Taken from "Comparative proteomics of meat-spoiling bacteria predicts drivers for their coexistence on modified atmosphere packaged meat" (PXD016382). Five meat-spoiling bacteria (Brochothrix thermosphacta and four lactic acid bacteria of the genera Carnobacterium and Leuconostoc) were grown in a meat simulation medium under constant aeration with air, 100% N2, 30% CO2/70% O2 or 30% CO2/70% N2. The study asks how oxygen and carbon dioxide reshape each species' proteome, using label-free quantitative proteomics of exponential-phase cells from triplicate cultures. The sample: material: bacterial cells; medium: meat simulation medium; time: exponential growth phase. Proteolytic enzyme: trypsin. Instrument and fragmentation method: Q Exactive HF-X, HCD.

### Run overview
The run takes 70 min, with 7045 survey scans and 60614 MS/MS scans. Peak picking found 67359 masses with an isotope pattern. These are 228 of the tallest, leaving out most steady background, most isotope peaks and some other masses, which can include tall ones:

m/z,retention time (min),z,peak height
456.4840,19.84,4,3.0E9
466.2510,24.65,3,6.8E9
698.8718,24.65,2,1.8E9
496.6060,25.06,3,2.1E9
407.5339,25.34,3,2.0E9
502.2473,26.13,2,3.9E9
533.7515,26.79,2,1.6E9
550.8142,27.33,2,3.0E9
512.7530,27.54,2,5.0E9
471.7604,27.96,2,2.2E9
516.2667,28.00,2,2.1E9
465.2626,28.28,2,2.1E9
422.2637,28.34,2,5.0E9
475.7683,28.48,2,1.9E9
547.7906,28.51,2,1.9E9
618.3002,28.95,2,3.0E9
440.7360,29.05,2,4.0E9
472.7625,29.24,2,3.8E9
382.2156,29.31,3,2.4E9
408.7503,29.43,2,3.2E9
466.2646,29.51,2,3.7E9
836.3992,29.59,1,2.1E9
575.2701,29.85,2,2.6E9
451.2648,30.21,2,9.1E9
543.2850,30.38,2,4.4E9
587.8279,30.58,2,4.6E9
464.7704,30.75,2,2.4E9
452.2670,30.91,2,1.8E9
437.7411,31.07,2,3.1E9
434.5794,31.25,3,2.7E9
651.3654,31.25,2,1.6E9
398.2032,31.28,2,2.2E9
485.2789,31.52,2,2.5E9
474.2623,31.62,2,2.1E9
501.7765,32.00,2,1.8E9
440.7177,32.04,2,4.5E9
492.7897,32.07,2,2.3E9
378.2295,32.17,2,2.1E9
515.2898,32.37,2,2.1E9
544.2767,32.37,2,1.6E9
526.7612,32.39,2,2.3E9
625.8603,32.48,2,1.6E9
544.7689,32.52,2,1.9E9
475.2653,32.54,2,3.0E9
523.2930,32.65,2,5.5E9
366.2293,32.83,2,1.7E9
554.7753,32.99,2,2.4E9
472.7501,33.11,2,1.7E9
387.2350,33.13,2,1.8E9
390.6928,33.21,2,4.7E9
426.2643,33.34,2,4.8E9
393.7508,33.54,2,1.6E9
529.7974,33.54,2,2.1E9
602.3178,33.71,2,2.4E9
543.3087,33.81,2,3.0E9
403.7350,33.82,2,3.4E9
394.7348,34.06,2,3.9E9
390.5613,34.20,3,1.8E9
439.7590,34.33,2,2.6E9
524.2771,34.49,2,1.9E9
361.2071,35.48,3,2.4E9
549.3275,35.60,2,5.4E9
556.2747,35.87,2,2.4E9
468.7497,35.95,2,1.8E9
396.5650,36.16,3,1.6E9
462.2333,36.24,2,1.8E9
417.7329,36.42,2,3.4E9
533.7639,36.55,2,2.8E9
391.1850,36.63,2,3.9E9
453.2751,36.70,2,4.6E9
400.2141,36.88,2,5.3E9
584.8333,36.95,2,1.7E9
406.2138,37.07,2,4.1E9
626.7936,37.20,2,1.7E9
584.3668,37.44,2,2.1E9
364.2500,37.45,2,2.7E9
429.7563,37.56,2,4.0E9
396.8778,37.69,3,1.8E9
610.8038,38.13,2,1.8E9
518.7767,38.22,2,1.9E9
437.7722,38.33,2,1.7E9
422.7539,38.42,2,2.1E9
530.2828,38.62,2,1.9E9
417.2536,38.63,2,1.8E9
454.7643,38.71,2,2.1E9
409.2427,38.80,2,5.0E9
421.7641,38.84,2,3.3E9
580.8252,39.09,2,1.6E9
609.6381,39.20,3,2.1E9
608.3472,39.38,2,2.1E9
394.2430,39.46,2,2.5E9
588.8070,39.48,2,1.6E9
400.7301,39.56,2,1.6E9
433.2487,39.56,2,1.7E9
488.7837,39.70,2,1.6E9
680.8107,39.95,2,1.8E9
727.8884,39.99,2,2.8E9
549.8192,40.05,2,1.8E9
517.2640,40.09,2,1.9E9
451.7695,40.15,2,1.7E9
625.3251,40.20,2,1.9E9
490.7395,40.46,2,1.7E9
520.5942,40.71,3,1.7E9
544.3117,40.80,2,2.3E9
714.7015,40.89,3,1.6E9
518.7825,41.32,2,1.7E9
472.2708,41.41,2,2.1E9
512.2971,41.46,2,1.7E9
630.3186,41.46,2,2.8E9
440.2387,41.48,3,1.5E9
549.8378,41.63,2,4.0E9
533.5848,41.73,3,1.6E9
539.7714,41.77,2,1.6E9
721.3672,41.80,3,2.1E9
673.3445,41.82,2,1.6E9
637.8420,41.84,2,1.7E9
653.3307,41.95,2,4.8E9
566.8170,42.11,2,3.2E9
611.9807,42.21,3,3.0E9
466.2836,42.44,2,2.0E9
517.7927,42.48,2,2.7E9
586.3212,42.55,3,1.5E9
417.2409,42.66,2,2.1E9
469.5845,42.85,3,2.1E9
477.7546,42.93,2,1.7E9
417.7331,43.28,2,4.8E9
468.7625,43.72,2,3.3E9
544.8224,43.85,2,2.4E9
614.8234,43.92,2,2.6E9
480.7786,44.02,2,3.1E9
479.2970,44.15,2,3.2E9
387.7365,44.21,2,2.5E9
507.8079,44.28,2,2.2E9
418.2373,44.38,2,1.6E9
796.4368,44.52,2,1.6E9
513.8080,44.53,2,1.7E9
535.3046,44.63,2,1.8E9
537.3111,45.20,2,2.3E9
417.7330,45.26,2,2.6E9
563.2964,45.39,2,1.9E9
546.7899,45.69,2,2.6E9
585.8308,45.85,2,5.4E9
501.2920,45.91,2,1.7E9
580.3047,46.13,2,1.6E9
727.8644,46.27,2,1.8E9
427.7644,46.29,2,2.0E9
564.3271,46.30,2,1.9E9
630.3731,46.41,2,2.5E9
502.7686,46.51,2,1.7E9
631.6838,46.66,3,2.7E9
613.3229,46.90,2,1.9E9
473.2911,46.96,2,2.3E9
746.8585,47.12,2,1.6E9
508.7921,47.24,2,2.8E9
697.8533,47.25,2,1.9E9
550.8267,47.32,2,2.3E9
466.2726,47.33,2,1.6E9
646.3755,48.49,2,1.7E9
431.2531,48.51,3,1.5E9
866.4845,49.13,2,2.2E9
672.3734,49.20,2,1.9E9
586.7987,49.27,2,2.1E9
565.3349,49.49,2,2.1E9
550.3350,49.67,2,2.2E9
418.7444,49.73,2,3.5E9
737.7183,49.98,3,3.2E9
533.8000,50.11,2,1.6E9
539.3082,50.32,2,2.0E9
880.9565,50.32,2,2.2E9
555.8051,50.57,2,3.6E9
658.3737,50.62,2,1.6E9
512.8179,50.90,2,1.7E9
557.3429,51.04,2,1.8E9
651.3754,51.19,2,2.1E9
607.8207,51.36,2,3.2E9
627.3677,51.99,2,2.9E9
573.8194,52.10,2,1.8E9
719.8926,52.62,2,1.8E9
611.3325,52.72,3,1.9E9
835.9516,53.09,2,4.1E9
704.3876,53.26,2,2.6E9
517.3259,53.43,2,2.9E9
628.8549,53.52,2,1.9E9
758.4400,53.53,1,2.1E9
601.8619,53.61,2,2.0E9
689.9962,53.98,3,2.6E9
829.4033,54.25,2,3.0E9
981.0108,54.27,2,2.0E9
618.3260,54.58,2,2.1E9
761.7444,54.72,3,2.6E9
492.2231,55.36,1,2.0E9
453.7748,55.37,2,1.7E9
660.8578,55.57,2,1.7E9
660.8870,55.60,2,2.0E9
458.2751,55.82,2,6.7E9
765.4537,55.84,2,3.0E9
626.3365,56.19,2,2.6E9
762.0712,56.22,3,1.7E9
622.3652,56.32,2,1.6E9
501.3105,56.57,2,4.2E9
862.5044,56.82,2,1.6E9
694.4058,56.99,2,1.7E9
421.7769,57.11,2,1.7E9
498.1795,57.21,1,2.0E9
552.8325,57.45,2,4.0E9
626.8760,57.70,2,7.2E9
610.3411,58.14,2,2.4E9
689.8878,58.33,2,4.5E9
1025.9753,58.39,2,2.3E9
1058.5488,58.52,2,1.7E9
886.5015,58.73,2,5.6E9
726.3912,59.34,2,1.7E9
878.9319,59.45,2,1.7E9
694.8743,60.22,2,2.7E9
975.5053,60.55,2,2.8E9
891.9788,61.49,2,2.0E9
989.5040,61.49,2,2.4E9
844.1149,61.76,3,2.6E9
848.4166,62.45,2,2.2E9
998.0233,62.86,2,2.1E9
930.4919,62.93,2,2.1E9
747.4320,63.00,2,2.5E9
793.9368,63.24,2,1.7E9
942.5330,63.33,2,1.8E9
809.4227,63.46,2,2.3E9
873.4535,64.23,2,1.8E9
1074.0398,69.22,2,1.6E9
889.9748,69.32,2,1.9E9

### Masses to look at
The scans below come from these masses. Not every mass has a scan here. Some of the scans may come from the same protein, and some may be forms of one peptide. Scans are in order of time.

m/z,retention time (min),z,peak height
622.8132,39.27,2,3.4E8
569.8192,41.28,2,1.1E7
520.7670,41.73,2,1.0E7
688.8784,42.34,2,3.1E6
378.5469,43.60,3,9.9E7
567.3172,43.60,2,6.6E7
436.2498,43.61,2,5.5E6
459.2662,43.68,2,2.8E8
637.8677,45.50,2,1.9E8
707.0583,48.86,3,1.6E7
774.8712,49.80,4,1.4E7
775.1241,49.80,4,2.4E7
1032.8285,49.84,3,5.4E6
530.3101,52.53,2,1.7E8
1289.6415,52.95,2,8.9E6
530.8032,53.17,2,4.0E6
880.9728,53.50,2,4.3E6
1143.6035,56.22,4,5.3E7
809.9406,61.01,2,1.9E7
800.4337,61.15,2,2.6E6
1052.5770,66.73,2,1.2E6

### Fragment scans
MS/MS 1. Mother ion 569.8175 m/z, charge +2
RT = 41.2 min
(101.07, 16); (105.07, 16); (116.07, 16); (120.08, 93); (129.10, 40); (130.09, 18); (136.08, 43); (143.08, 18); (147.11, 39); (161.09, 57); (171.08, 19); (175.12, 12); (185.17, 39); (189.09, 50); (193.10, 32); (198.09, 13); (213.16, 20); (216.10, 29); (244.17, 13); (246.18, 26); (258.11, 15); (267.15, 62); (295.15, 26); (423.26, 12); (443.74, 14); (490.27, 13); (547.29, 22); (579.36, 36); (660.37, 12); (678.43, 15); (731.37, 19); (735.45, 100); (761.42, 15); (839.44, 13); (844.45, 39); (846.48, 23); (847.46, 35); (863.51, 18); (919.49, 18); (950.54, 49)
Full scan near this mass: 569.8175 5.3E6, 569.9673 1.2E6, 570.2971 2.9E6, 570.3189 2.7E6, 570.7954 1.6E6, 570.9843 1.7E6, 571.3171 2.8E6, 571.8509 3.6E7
Peak identities: none
Best hit: unassigned

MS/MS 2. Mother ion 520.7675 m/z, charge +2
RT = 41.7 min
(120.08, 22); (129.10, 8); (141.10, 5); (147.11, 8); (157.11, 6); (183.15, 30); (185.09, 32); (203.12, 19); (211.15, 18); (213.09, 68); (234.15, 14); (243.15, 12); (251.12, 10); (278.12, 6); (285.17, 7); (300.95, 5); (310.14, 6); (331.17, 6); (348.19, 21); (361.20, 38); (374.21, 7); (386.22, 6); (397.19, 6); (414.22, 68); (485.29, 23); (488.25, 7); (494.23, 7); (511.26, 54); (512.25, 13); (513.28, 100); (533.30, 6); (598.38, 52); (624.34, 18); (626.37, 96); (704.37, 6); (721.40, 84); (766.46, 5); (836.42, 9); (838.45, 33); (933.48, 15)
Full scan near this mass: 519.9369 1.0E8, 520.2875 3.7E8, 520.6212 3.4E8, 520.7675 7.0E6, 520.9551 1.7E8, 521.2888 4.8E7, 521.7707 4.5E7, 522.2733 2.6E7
Peak identities: none
Best hit: no peptide assigned

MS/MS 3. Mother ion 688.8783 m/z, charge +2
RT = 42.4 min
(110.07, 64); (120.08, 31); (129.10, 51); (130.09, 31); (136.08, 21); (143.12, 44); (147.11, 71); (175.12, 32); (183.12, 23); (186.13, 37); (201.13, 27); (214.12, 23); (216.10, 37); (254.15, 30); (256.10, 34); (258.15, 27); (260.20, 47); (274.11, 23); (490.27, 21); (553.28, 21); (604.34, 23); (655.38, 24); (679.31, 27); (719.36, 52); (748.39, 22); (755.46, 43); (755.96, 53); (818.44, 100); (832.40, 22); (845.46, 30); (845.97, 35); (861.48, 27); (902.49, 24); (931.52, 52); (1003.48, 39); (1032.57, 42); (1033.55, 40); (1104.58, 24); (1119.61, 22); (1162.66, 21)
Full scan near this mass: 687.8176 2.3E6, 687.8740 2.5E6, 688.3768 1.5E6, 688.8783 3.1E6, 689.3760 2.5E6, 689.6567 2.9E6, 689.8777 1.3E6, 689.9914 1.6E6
Peak identities:
m/z 147.11: y1
m/z 260.20: y2
m/z 604.34: y6
m/z 719.36: y7
m/z 818.44: y8
m/z 931.52: y9
m/z 1032.57: y10
m/z 1119.61: y11
m/z 258.15: b3
m/z 130.09: y1-NH3
m/z 129.10: a2
m/z 216.10: internal ASG
m/z 256.10: internal DAS-H2O
m/z 274.11: internal DAS
Best hit: VGTSTIVDASGEIK
Conf.: confident
Next best: none found
Source protein: Glutamate 5-kinase (proB, A0A9Q3SZ42)

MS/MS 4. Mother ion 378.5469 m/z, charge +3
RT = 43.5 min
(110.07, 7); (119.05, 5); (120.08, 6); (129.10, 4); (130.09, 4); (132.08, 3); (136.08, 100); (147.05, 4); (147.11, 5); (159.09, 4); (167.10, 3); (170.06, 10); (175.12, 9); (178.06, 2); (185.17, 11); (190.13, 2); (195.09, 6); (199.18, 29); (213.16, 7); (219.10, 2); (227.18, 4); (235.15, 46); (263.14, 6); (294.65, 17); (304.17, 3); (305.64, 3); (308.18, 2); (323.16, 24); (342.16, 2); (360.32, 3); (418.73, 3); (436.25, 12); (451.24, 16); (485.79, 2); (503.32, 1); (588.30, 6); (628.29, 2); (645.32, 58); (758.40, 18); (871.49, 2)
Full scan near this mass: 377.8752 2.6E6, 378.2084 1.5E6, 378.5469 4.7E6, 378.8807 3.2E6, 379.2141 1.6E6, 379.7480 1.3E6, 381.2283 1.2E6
Peak identities:
m/z 175.12: y1
m/z 304.17: y2
m/z 451.24: y3
m/z 588.30: y4
m/z 294.65: y4^2+
m/z 645.32: y5
m/z 323.16: y5^2+
m/z 758.40: y6
m/z 871.49: y7
m/z 436.25: y7^2+
m/z 485.79: y8^2+
m/z 263.14: b2
m/z 628.29: y5-NH3
m/z 235.15: a2
m/z 167.10: internal GH-CO
m/z 185.17: internal VL-CO
m/z 195.09: internal GH
m/z 199.18: internal LI-CO
m/z 213.16: internal VL
m/z 227.18: internal LI
m/z 308.18: internal IGH
m/z 342.16: internal GHF
m/z 110.07: imm(H)
m/z 120.08: imm(F)
m/z 136.08: imm(Y)
Best hit: YVLIGHFER
Conf.: confident
Next best: none found
Source protein: Triosephosphate isomerase (tpiA, A0A9Q3SX70)

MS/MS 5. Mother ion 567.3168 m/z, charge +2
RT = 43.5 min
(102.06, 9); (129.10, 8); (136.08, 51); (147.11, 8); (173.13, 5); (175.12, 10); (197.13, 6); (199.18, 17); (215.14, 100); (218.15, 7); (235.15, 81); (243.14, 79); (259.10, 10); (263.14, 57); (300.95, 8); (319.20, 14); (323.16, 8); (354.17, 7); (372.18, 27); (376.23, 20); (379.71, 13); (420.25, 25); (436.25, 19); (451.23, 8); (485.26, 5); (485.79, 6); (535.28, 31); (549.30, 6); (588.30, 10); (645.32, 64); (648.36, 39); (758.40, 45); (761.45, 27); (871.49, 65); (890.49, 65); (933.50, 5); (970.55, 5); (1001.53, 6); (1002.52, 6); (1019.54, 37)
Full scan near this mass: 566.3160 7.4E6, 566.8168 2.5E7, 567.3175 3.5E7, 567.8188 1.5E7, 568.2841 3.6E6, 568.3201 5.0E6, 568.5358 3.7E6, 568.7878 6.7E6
The same neutral mass as scan 4, in a different charge state and at about the same time. Recurring here: scan 4's y3, y4, y5, y5^2+, y6, y7, y7^2+ and y8^2+.
Peak identities:
m/z 175.12: y1
m/z 451.23: y3
m/z 588.30: y4
m/z 645.32: y5
m/z 323.16: y5^2+
m/z 758.40: y6
m/z 379.71: y6^2+
m/z 871.49: y7
m/z 436.25: y7^2+
m/z 970.55: y8
m/z 485.79: y8^2+
m/z 263.14: b2
m/z 376.23: b3
m/z 235.15: a2
m/z 102.06: imm(E)
m/z 136.08: imm(Y)
Best hit: YVLIGHFER
Conf.: confident
Next best: none found
Source protein: Triosephosphate isomerase (tpiA, A0A9Q3SX70)
Likely interfering peptide: IEELLDTTAK (2+, m/z 566.82): y1 147.11, y2 218.15, b2 243.14, y3 319.20, b3 372.18, y4 420.25, b4 485.26, y5 535.28, y6 648.36, y7 761.45, y8 890.49, y9 1019.54

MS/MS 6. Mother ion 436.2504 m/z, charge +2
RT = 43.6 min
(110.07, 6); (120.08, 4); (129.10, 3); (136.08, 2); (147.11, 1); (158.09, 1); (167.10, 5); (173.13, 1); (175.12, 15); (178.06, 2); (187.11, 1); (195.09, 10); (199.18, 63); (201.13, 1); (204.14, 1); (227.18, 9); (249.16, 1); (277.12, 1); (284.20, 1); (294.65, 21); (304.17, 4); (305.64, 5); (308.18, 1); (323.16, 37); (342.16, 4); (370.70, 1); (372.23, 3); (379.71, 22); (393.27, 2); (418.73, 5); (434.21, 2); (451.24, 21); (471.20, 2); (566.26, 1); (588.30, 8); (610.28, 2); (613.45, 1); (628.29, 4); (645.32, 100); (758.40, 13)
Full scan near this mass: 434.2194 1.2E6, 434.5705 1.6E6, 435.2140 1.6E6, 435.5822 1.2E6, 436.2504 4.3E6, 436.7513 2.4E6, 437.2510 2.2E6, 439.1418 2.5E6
Relative to scan 4, the neutral mass is about 262.13 Da lighter. The two peak together, so the shorter may have broken off the longer in the ion source. Shared peaks include scan 4's y1, y2, y3, y4, y4^2+, y5, y5^2+ and y6.
Peak identities:
m/z 175.12: y1
m/z 304.17: y2
m/z 451.24: y3
m/z 588.30: y4
m/z 294.65: y4^2+
m/z 645.32: y5
m/z 323.16: y5^2+
m/z 758.40: y6
m/z 379.71: y6^2+
m/z 227.18: b2
m/z 284.20: b3
m/z 158.09: y1-NH3
m/z 434.21: y3-NH3
m/z 628.29: y5-NH3
m/z 370.70: y6-H2O^2+
m/z 199.18: a2
m/z 167.10: internal GH-CO
m/z 195.09: internal GH
m/z 277.12: internal FE
m/z 308.18: internal IGH
m/z 342.16: internal GHF
m/z 471.20: internal GHFE
m/z 110.07: imm(H)
m/z 120.08: imm(F)
Best hit: LIGHFER
Conf.: confident
Next best: none found
Source protein: Triosephosphate isomerase (tpiA, A0A9Q3SX70)

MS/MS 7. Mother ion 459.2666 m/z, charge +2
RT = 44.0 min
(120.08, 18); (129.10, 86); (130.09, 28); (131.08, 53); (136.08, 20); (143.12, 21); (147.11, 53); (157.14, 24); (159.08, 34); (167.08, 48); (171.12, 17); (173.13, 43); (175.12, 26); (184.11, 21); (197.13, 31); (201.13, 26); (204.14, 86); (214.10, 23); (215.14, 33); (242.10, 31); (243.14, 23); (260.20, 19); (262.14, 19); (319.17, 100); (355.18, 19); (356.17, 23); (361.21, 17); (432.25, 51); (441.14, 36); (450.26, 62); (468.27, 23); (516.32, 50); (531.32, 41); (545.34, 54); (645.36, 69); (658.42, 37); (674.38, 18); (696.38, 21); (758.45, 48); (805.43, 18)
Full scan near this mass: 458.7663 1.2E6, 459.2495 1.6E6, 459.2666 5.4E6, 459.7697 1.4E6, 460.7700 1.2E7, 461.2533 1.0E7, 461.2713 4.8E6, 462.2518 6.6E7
Peak identities:
m/z 147.11: y1
m/z 204.14: y2
m/z 319.17: y3
m/z 432.25: y4
m/z 545.34: y5
m/z 658.42: y6
m/z 129.10: y1-H2O
m/z 130.09: y1-NH3
m/z 242.10: b2-H2O
m/z 355.18: b3-H2O
m/z 356.17: b3-NH3
m/z 468.27: b4-H2O
m/z 696.38: b6-H2O
m/z 450.26: parent-H2O^2+
Best hit: QMILIN[Deamidated]GK
Conf.: confident
Next best: none found
Source protein: Glutamate 5-kinase (proB, A0A9Q3SZ42)

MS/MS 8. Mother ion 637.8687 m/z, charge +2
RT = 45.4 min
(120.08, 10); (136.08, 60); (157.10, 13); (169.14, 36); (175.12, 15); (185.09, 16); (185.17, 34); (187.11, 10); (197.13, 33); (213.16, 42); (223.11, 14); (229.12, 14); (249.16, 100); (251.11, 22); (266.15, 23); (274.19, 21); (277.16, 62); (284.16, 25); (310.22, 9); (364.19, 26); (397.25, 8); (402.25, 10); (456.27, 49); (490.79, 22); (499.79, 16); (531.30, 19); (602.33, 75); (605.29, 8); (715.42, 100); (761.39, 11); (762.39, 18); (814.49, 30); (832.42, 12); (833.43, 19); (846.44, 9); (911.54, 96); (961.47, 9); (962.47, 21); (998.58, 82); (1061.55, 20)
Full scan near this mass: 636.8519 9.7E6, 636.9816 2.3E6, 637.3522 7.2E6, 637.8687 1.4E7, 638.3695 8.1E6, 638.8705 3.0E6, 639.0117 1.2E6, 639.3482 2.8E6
Peak identities:
m/z 175.12: y1
m/z 274.19: y2
m/z 402.25: y3
m/z 531.30: y4
m/z 602.33: y5
m/z 715.42: y6
m/z 814.49: y7
m/z 911.54: y8
m/z 456.27: y8^2+
m/z 998.58: y9
m/z 499.79: y9^2+
m/z 277.16: b2
m/z 364.19: b3
m/z 490.79: y9-H2O^2+
m/z 249.16: a2
m/z 157.10: internal SP-CO
m/z 169.14: internal PV-CO
m/z 185.09: internal SP
m/z 197.13: internal PV
m/z 223.11: internal YS-CO
m/z 251.11: internal YS
m/z 266.15: internal SPV-H2O
m/z 284.16: internal SPV
m/z 310.22: internal PVI
m/z 397.25: internal SPVI
m/z 136.08: imm(Y)
Best hit: LYSPVIAEQVR
Conf.: confident
Next best: none found
Source protein: Triosephosphate isomerase (tpiA, A0A9Q3SX70)
Likely interfering peptide: VLVEAGVSEDVR (2+, m/z 636.85): b2 213.16, y5 605.29, y7 761.39, y8 832.42, y9 961.47

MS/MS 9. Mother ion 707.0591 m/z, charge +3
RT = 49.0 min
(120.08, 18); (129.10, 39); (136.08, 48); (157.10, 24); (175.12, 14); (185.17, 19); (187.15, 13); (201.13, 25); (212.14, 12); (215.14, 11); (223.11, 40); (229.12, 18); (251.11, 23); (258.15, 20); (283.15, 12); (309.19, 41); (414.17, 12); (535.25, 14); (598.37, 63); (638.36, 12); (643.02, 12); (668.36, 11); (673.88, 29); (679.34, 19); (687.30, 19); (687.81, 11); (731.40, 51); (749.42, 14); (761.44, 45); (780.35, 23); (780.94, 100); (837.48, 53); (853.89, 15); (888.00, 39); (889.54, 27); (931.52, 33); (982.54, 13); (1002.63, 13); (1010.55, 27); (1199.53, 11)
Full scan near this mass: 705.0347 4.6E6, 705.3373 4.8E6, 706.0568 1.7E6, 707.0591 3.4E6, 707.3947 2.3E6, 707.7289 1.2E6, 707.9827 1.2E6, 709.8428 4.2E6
Relative to scan 3, this peptide measures about 742.41 Da heavier. Shared peaks include that scan's b3. Moved by the same mass: scan 3's y1 to 889.54 (y7 here), y2 to 1002.63 (y8 here).
Peak identities:
m/z 175.12: y1
m/z 598.37: y5
m/z 761.44: y6
m/z 889.54: y7
m/z 1002.63: y8
m/z 638.36: y11^2+
m/z 673.88: y12^2+
m/z 731.40: y13^2+
m/z 780.94: y14^2+
m/z 837.48: y15^2+
m/z 888.00: y16^2+
m/z 931.52: y17^2+
m/z 1010.55: y19^2+
m/z 157.10: b2
m/z 258.15: b3
m/z 129.10: a2
m/z 187.15: internal TI-CO
m/z 215.14: internal TI
m/z 136.08: imm(Y)
Best hit: VGTSTIVDASGEIKYPVINR
Conf.: confident
Next best: none found
Source protein: Glutamate 5-kinase (proB, A0A9Q3SZ42)

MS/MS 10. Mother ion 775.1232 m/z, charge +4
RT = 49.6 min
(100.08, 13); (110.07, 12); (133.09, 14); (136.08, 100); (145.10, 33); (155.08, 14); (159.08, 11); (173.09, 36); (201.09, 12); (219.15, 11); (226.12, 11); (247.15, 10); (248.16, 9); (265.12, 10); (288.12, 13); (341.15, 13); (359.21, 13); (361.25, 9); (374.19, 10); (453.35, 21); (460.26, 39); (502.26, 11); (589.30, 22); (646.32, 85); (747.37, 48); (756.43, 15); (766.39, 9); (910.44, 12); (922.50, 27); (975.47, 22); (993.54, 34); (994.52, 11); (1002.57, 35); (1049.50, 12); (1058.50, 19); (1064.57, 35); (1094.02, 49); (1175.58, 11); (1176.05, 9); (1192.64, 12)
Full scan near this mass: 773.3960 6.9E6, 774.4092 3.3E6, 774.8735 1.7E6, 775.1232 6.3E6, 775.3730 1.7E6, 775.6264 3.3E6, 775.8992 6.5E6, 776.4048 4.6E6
Peak identities:
m/z 359.21: y3
m/z 460.26: y4
m/z 589.30: y5
m/z 646.32: y6
m/z 747.37: y7
m/z 374.19: y7^2+
m/z 910.44: y8
m/z 975.47: y27^3+
m/z 173.09: b2
m/z 1058.50: b20^2+
m/z 1094.02: b21^2+
m/z 155.08: b2-H2O
m/z 226.12: b3-H2O
m/z 341.15: b4-H2O
m/z 1049.50: b20-H2O^2+
m/z 145.10: a2
m/z 159.08: internal TG
m/z 201.09: internal AE
m/z 265.12: internal YT
m/z 288.12: internal TAD
m/z 110.07: imm(H)
m/z 136.08: imm(Y)
Best hit: ATADSPIHVVAENVHWEDSGAYTGETSPR isolated at M+1
Conf.: fairly confident
Next best: none found
Source protein: Triosephosphate isomerase (tpiA, A0A9Q3SX70)

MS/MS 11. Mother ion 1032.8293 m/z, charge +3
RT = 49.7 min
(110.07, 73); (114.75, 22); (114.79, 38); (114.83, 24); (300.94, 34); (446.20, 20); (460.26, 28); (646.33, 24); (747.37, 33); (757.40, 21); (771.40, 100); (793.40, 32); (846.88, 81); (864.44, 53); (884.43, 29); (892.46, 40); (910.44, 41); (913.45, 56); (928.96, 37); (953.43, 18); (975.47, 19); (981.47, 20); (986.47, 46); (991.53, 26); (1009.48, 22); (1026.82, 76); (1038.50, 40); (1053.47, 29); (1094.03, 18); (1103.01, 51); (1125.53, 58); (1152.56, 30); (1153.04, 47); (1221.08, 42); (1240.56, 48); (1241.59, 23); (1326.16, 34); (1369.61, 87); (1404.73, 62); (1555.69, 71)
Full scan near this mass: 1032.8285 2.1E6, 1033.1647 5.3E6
Peak identities:
m/z 460.26: y4
m/z 646.33: y6
m/z 747.37: y7
m/z 910.44: y8
m/z 981.47: y9
m/z 1038.50: y10
m/z 1125.53: y11
m/z 1240.56: y12
m/z 1369.61: y13
m/z 1555.69: y14
m/z 846.88: y15^2+
m/z 953.43: y17^2+
m/z 1053.47: y19^2+
m/z 1103.01: y20^2+
m/z 1152.56: y21^2+
m/z 1221.08: y22^2+
m/z 1326.16: y24^2+
m/z 975.47: y27^3+
m/z 446.20: b5
m/z 793.40: b8
m/z 892.46: b9
m/z 991.53: b10
m/z 1404.73: b14
m/z 771.40: b15^2+
m/z 864.44: b16^2+
m/z 928.96: b17^2+
m/z 986.47: b18^2+
m/z 1094.03: b21^2+
m/z 1026.82: parent-H2O^3+
m/z 110.07: imm(H)
Best hit: ATADSPIHVVAENVHWEDSGAYTGETSPR
Conf.: confident
Next best: none found
Source protein: Triosephosphate isomerase (tpiA, A0A9Q3SX70)

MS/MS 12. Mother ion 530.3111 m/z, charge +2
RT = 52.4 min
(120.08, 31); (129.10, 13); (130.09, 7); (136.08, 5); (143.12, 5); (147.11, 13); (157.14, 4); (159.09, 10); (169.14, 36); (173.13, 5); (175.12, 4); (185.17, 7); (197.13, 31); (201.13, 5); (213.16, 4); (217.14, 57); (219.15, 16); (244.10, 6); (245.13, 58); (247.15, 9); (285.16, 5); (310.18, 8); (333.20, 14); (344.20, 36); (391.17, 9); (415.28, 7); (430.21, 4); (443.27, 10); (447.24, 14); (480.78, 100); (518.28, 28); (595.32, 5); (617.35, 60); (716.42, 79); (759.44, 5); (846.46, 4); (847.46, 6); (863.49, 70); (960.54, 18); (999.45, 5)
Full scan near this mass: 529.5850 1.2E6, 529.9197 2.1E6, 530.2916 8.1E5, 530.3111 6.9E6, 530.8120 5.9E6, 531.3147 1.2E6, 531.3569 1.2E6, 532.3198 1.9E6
Peak identities:
m/z 147.11: y1
m/z 333.20: y2
m/z 447.24: y3
m/z 518.28: y4
m/z 617.35: y5
m/z 716.42: y6
m/z 863.49: y7
m/z 960.54: y8
m/z 480.78: y8^2+
m/z 197.13: b2
m/z 344.20: b3
m/z 443.27: b4
m/z 129.10: y1-H2O
m/z 130.09: y1-NH3
m/z 430.21: y3-NH3
m/z 846.46: y7-NH3
m/z 169.14: a2
m/z 217.14: internal PF-CO
m/z 219.15: internal FV-CO
m/z 245.13: internal PF
m/z 247.15: internal FV
m/z 285.16: internal VAN
m/z 120.08: imm(F)
m/z 159.09: imm(W)
Best hit: VPFVVANWK
Conf.: confident
Next best: none found
Source protein: Triosephosphate isomerase (tpiA, A0A9Q3SX70)

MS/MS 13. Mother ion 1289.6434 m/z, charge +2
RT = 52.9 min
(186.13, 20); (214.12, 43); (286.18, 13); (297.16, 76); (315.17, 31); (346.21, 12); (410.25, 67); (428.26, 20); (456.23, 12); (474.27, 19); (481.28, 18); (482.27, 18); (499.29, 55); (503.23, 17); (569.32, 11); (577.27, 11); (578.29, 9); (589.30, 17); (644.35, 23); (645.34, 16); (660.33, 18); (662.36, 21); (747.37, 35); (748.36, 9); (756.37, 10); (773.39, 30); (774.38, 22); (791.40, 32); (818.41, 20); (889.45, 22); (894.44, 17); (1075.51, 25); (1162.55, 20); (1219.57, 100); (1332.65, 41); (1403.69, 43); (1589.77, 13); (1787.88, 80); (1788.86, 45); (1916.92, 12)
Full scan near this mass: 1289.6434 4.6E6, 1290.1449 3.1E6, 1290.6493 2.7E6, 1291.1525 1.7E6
Peak identities:
m/z 346.21: y3
m/z 474.27: y4
m/z 589.30: y5
m/z 747.37: y7
m/z 818.41: y8
m/z 889.45: y9
m/z 1075.51: y11
m/z 1162.55: y12
m/z 1219.57: y13
m/z 1332.65: y14
m/z 1403.69: y15
m/z 1589.77: y16
m/z 1787.88: y18
m/z 894.44: y18^2+
m/z 1916.92: y19
m/z 214.12: b2
m/z 315.17: b3
m/z 428.26: b4
m/z 499.29: b5
m/z 662.36: b6
m/z 791.40: b7
m/z 297.16: b3-H2O
m/z 410.25: b4-H2O
m/z 481.28: b5-H2O
m/z 482.27: b5-NH3
m/z 644.35: b6-H2O
m/z 645.34: b6-NH3
m/z 773.39: b7-H2O
m/z 774.38: b7-NH3
m/z 186.13: a2
m/z 286.18: internal TIA
m/z 456.23: internal PTWA
m/z 569.32: internal PTWAI
Best hit: NVTIAYEPTWAIGSGEAASADQAQK
Conf.: confident
Next best: none found
Source protein: Triosephosphate isomerase (tpiA, A0A9Q3SX70)

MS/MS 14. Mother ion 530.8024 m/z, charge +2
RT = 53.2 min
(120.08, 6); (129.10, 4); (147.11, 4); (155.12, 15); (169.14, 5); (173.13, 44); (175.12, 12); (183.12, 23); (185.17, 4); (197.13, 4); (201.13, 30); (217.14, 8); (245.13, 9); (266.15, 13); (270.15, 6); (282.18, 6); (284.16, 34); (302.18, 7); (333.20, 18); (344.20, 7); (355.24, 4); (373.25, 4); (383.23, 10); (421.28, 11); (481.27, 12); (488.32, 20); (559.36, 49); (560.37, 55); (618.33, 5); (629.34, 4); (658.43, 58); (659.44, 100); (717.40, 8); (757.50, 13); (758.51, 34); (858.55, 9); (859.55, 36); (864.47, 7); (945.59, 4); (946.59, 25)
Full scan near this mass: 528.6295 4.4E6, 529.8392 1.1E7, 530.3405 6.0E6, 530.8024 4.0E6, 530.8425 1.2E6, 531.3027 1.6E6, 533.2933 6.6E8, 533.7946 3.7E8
Relative to scan 12, this peptide measures about 0.98 Da heavier. Recurring here: that scan's b2, b3, y1 and y2. Shifted by that mass, divided by the ion's charge: scan 12's y5 to 618.33, y6 to 717.40, y7 to 864.47, y8^2+ to 481.27.
Peak identities:
m/z 147.11: y1
m/z 333.20: y2
m/z 618.33: y5
m/z 717.40: y6
m/z 864.47: y7
m/z 481.27: y8^2+
m/z 197.13: b2
m/z 344.20: b3
m/z 129.10: y1-H2O
m/z 169.14: a2
m/z 120.08: imm(F)
Best hit: VPFVVAN[Deamidated]WK
Conf.: fairly confident
Next best: none found
Source protein: Triosephosphate isomerase (tpiA, A0A9Q3SX70)

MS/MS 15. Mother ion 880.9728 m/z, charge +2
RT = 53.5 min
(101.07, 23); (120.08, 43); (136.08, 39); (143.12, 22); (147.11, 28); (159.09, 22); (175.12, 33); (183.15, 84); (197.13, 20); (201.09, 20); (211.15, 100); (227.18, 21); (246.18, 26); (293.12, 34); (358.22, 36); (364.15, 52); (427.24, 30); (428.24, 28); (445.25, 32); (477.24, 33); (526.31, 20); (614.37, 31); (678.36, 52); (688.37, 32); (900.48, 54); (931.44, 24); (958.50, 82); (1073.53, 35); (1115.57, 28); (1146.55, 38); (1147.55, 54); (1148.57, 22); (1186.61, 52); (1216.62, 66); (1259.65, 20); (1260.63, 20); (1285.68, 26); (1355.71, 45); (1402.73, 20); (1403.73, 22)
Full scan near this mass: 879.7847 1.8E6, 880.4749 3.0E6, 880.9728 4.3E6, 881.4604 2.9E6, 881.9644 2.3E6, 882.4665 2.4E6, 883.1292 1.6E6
Peak identities: none
Best hit: none found

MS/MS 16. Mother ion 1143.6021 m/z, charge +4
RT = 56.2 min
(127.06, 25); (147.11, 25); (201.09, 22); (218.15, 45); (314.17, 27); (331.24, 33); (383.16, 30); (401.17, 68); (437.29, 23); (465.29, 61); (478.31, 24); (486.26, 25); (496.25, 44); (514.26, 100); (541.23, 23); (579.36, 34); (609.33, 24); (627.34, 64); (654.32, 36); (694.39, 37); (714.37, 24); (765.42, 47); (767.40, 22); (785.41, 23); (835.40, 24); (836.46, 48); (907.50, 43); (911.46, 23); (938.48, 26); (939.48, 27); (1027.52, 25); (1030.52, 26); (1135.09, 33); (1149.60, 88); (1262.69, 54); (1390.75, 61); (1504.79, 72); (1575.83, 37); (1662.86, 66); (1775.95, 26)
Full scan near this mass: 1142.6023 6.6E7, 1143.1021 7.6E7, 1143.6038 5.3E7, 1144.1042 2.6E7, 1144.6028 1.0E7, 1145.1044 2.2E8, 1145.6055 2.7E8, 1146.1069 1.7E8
Peak identities: none
Best hit: no reliable match

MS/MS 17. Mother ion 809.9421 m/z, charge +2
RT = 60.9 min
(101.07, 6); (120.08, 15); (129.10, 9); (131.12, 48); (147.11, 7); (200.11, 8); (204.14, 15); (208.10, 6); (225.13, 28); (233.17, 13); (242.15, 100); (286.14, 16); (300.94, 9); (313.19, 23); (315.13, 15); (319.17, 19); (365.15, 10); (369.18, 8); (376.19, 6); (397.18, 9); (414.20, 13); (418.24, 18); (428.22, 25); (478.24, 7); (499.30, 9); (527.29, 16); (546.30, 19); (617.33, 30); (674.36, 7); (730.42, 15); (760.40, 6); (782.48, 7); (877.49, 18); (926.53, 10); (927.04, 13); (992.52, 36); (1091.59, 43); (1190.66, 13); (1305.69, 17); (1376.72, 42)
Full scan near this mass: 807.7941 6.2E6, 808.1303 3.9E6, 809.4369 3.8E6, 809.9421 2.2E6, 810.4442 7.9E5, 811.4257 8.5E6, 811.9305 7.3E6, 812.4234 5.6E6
Peak identities:
m/z 147.11: y1
m/z 204.14: y2
m/z 319.17: y3
m/z 418.24: y4
m/z 546.30: y5
m/z 617.33: y6
m/z 730.42: y7
m/z 877.49: y8
m/z 992.52: y9
m/z 1091.59: y10
m/z 1190.66: y11
m/z 1305.69: y12
m/z 1376.72: y13
m/z 242.15: b2
m/z 313.19: b3
m/z 428.22: b4
m/z 527.29: b5
m/z 129.10: y1-H2O
m/z 225.13: b2-NH3
m/z 499.30: a5
m/z 200.11: internal QA
m/z 286.14: internal ADV
m/z 315.13: internal QAD
m/z 376.19: internal DFL
m/z 414.20: internal QADV
m/z 101.07: imm(Q)
m/z 120.08: imm(F)
Best hit: LQADVVDFLAQVN[Deamidated]GK isolated at M+1
Conf.: leaning
Next best: none found
Source protein: Triosephosphate isomerase (tpiA, A0A9Q3SX70), if the peptide is right

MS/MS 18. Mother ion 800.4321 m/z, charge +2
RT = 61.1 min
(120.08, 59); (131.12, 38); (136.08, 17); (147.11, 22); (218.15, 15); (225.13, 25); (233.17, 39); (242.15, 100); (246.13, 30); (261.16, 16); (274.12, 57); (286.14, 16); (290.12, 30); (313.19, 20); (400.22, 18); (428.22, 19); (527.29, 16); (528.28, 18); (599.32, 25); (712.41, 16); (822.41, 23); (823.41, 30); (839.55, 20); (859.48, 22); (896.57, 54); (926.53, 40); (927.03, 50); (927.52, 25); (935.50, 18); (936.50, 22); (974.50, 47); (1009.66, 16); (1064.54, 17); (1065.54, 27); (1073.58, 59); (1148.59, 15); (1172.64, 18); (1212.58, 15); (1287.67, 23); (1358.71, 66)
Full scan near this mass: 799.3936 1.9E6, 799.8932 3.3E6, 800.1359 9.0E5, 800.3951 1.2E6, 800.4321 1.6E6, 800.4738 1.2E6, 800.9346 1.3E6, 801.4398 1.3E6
Peak identities:
m/z 147.11: y1
m/z 400.22: y4
m/z 528.28: y5
m/z 599.32: y6
m/z 712.41: y7
m/z 859.48: y8
m/z 974.50: y9
m/z 1073.58: y10
m/z 1172.64: y11
m/z 1287.67: y12
m/z 1358.71: y13
m/z 242.15: b2
m/z 313.19: b3
m/z 428.22: b4
m/z 527.29: b5
m/z 225.13: b2-NH3
m/z 233.17: internal FL-CO
m/z 261.16: internal FL
m/z 286.14: internal ADV
m/z 120.08: imm(F)
Best hit: LQADVVDFLAQVN[Ammonia-loss]GK
Conf.: leaning
Next best: none found
Source protein: Triosephosphate isomerase (tpiA, A0A9Q3SX70), if the peptide is right

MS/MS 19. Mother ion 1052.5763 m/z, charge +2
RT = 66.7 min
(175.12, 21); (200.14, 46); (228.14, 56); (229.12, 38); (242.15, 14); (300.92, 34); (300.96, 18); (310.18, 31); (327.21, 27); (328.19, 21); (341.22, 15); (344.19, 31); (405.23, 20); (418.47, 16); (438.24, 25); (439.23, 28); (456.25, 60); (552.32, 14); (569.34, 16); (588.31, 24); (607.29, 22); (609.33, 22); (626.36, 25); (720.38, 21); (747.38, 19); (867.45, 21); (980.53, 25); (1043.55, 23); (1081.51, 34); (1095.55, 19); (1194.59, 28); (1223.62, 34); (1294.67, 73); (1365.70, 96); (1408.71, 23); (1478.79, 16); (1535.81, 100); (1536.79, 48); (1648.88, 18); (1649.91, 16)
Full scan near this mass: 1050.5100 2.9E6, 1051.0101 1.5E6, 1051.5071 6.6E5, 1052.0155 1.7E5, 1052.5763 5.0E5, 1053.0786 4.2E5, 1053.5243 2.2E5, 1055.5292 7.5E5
Peak identities:
m/z 175.12: y1
m/z 405.23: y3
m/z 607.29: y5
m/z 720.38: y6
m/z 867.45: y7
m/z 980.53: y8
m/z 1223.62: y10
m/z 1294.67: y11
m/z 1365.70: y12
m/z 1478.79: y13
m/z 1535.81: y14
m/z 228.14: b2
m/z 327.21: b3
m/z 456.25: b4
m/z 569.34: b5
m/z 626.36: b6
m/z 310.18: b3-NH3
m/z 438.24: b4-H2O
m/z 439.23: b4-NH3
m/z 552.32: b5-NH3
m/z 609.33: b6-NH3
m/z 200.14: a2
m/z 229.12: internal VE
m/z 242.15: internal GIA
m/z 328.19: internal VVE
Best hit: QVVEIGIAAQDLFLSDMVR
Conf.: confident
Next best: none found
Source protein: Triosephosphate isomerase (tpiA, A0A9Q3SX70)

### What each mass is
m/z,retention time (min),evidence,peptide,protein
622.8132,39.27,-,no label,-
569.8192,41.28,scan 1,no label,-
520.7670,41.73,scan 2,no label,-
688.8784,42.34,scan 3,VGTSTIVDASGEIK,proB
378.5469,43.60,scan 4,YVLIGHFER,tpiA
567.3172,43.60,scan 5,YVLIGHFER,tpiA
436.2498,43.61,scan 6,LIGHFER,tpiA
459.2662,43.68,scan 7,QMILIN[Deamidated]GK,proB
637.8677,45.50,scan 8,LYSPVIAEQVR,tpiA
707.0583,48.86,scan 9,VGTSTIVDASGEIKYPVINR,proB
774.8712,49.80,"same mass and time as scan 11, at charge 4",ATADSPIHVVAENVHWEDSGAYTGETSPR,tpiA
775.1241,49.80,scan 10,ATADSPIHVVAENVHWEDSGAYTGETSPR isolated at M+1,tpiA
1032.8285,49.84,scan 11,ATADSPIHVVAENVHWEDSGAYTGETSPR,tpiA
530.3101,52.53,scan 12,VPFVVANWK,tpiA
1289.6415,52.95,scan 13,NVTIAYEPTWAIGSGEAASADQAQK,tpiA
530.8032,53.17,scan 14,VPFVVAN[Deamidated]WK,tpiA
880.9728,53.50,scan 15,no label,-
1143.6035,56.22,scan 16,no label,-
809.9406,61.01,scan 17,LQADVVDFLAQVN[Deamidated]GK isolated at M+1 (uncertain),"tpiA, if the peptide is right"
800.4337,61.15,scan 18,LQADVVDFLAQVN[Ammonia-loss]GK (uncertain),"tpiA, if the peptide is right"
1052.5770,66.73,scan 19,QVVEIGIAAQDLFLSDMVR,tpiA

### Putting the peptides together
- Scans 3, 7 and 9: 3 peptides of Glutamate 5-kinase (proB, A0A9Q3SZ42). These scans cover residues 21-40 and 243-250 of its 271 residues.
- Scans 4, 5, 6, 8, 10, 11, 12, 13, 14 and 19: 7 peptides of Triosephosphate isomerase (tpiA, A0A9Q3SX70). These scans cover residues 10-18, 41-88, 97-105, 168-192 and 204-214 of its 270 residues. Scans 17 and 18 may belong here too.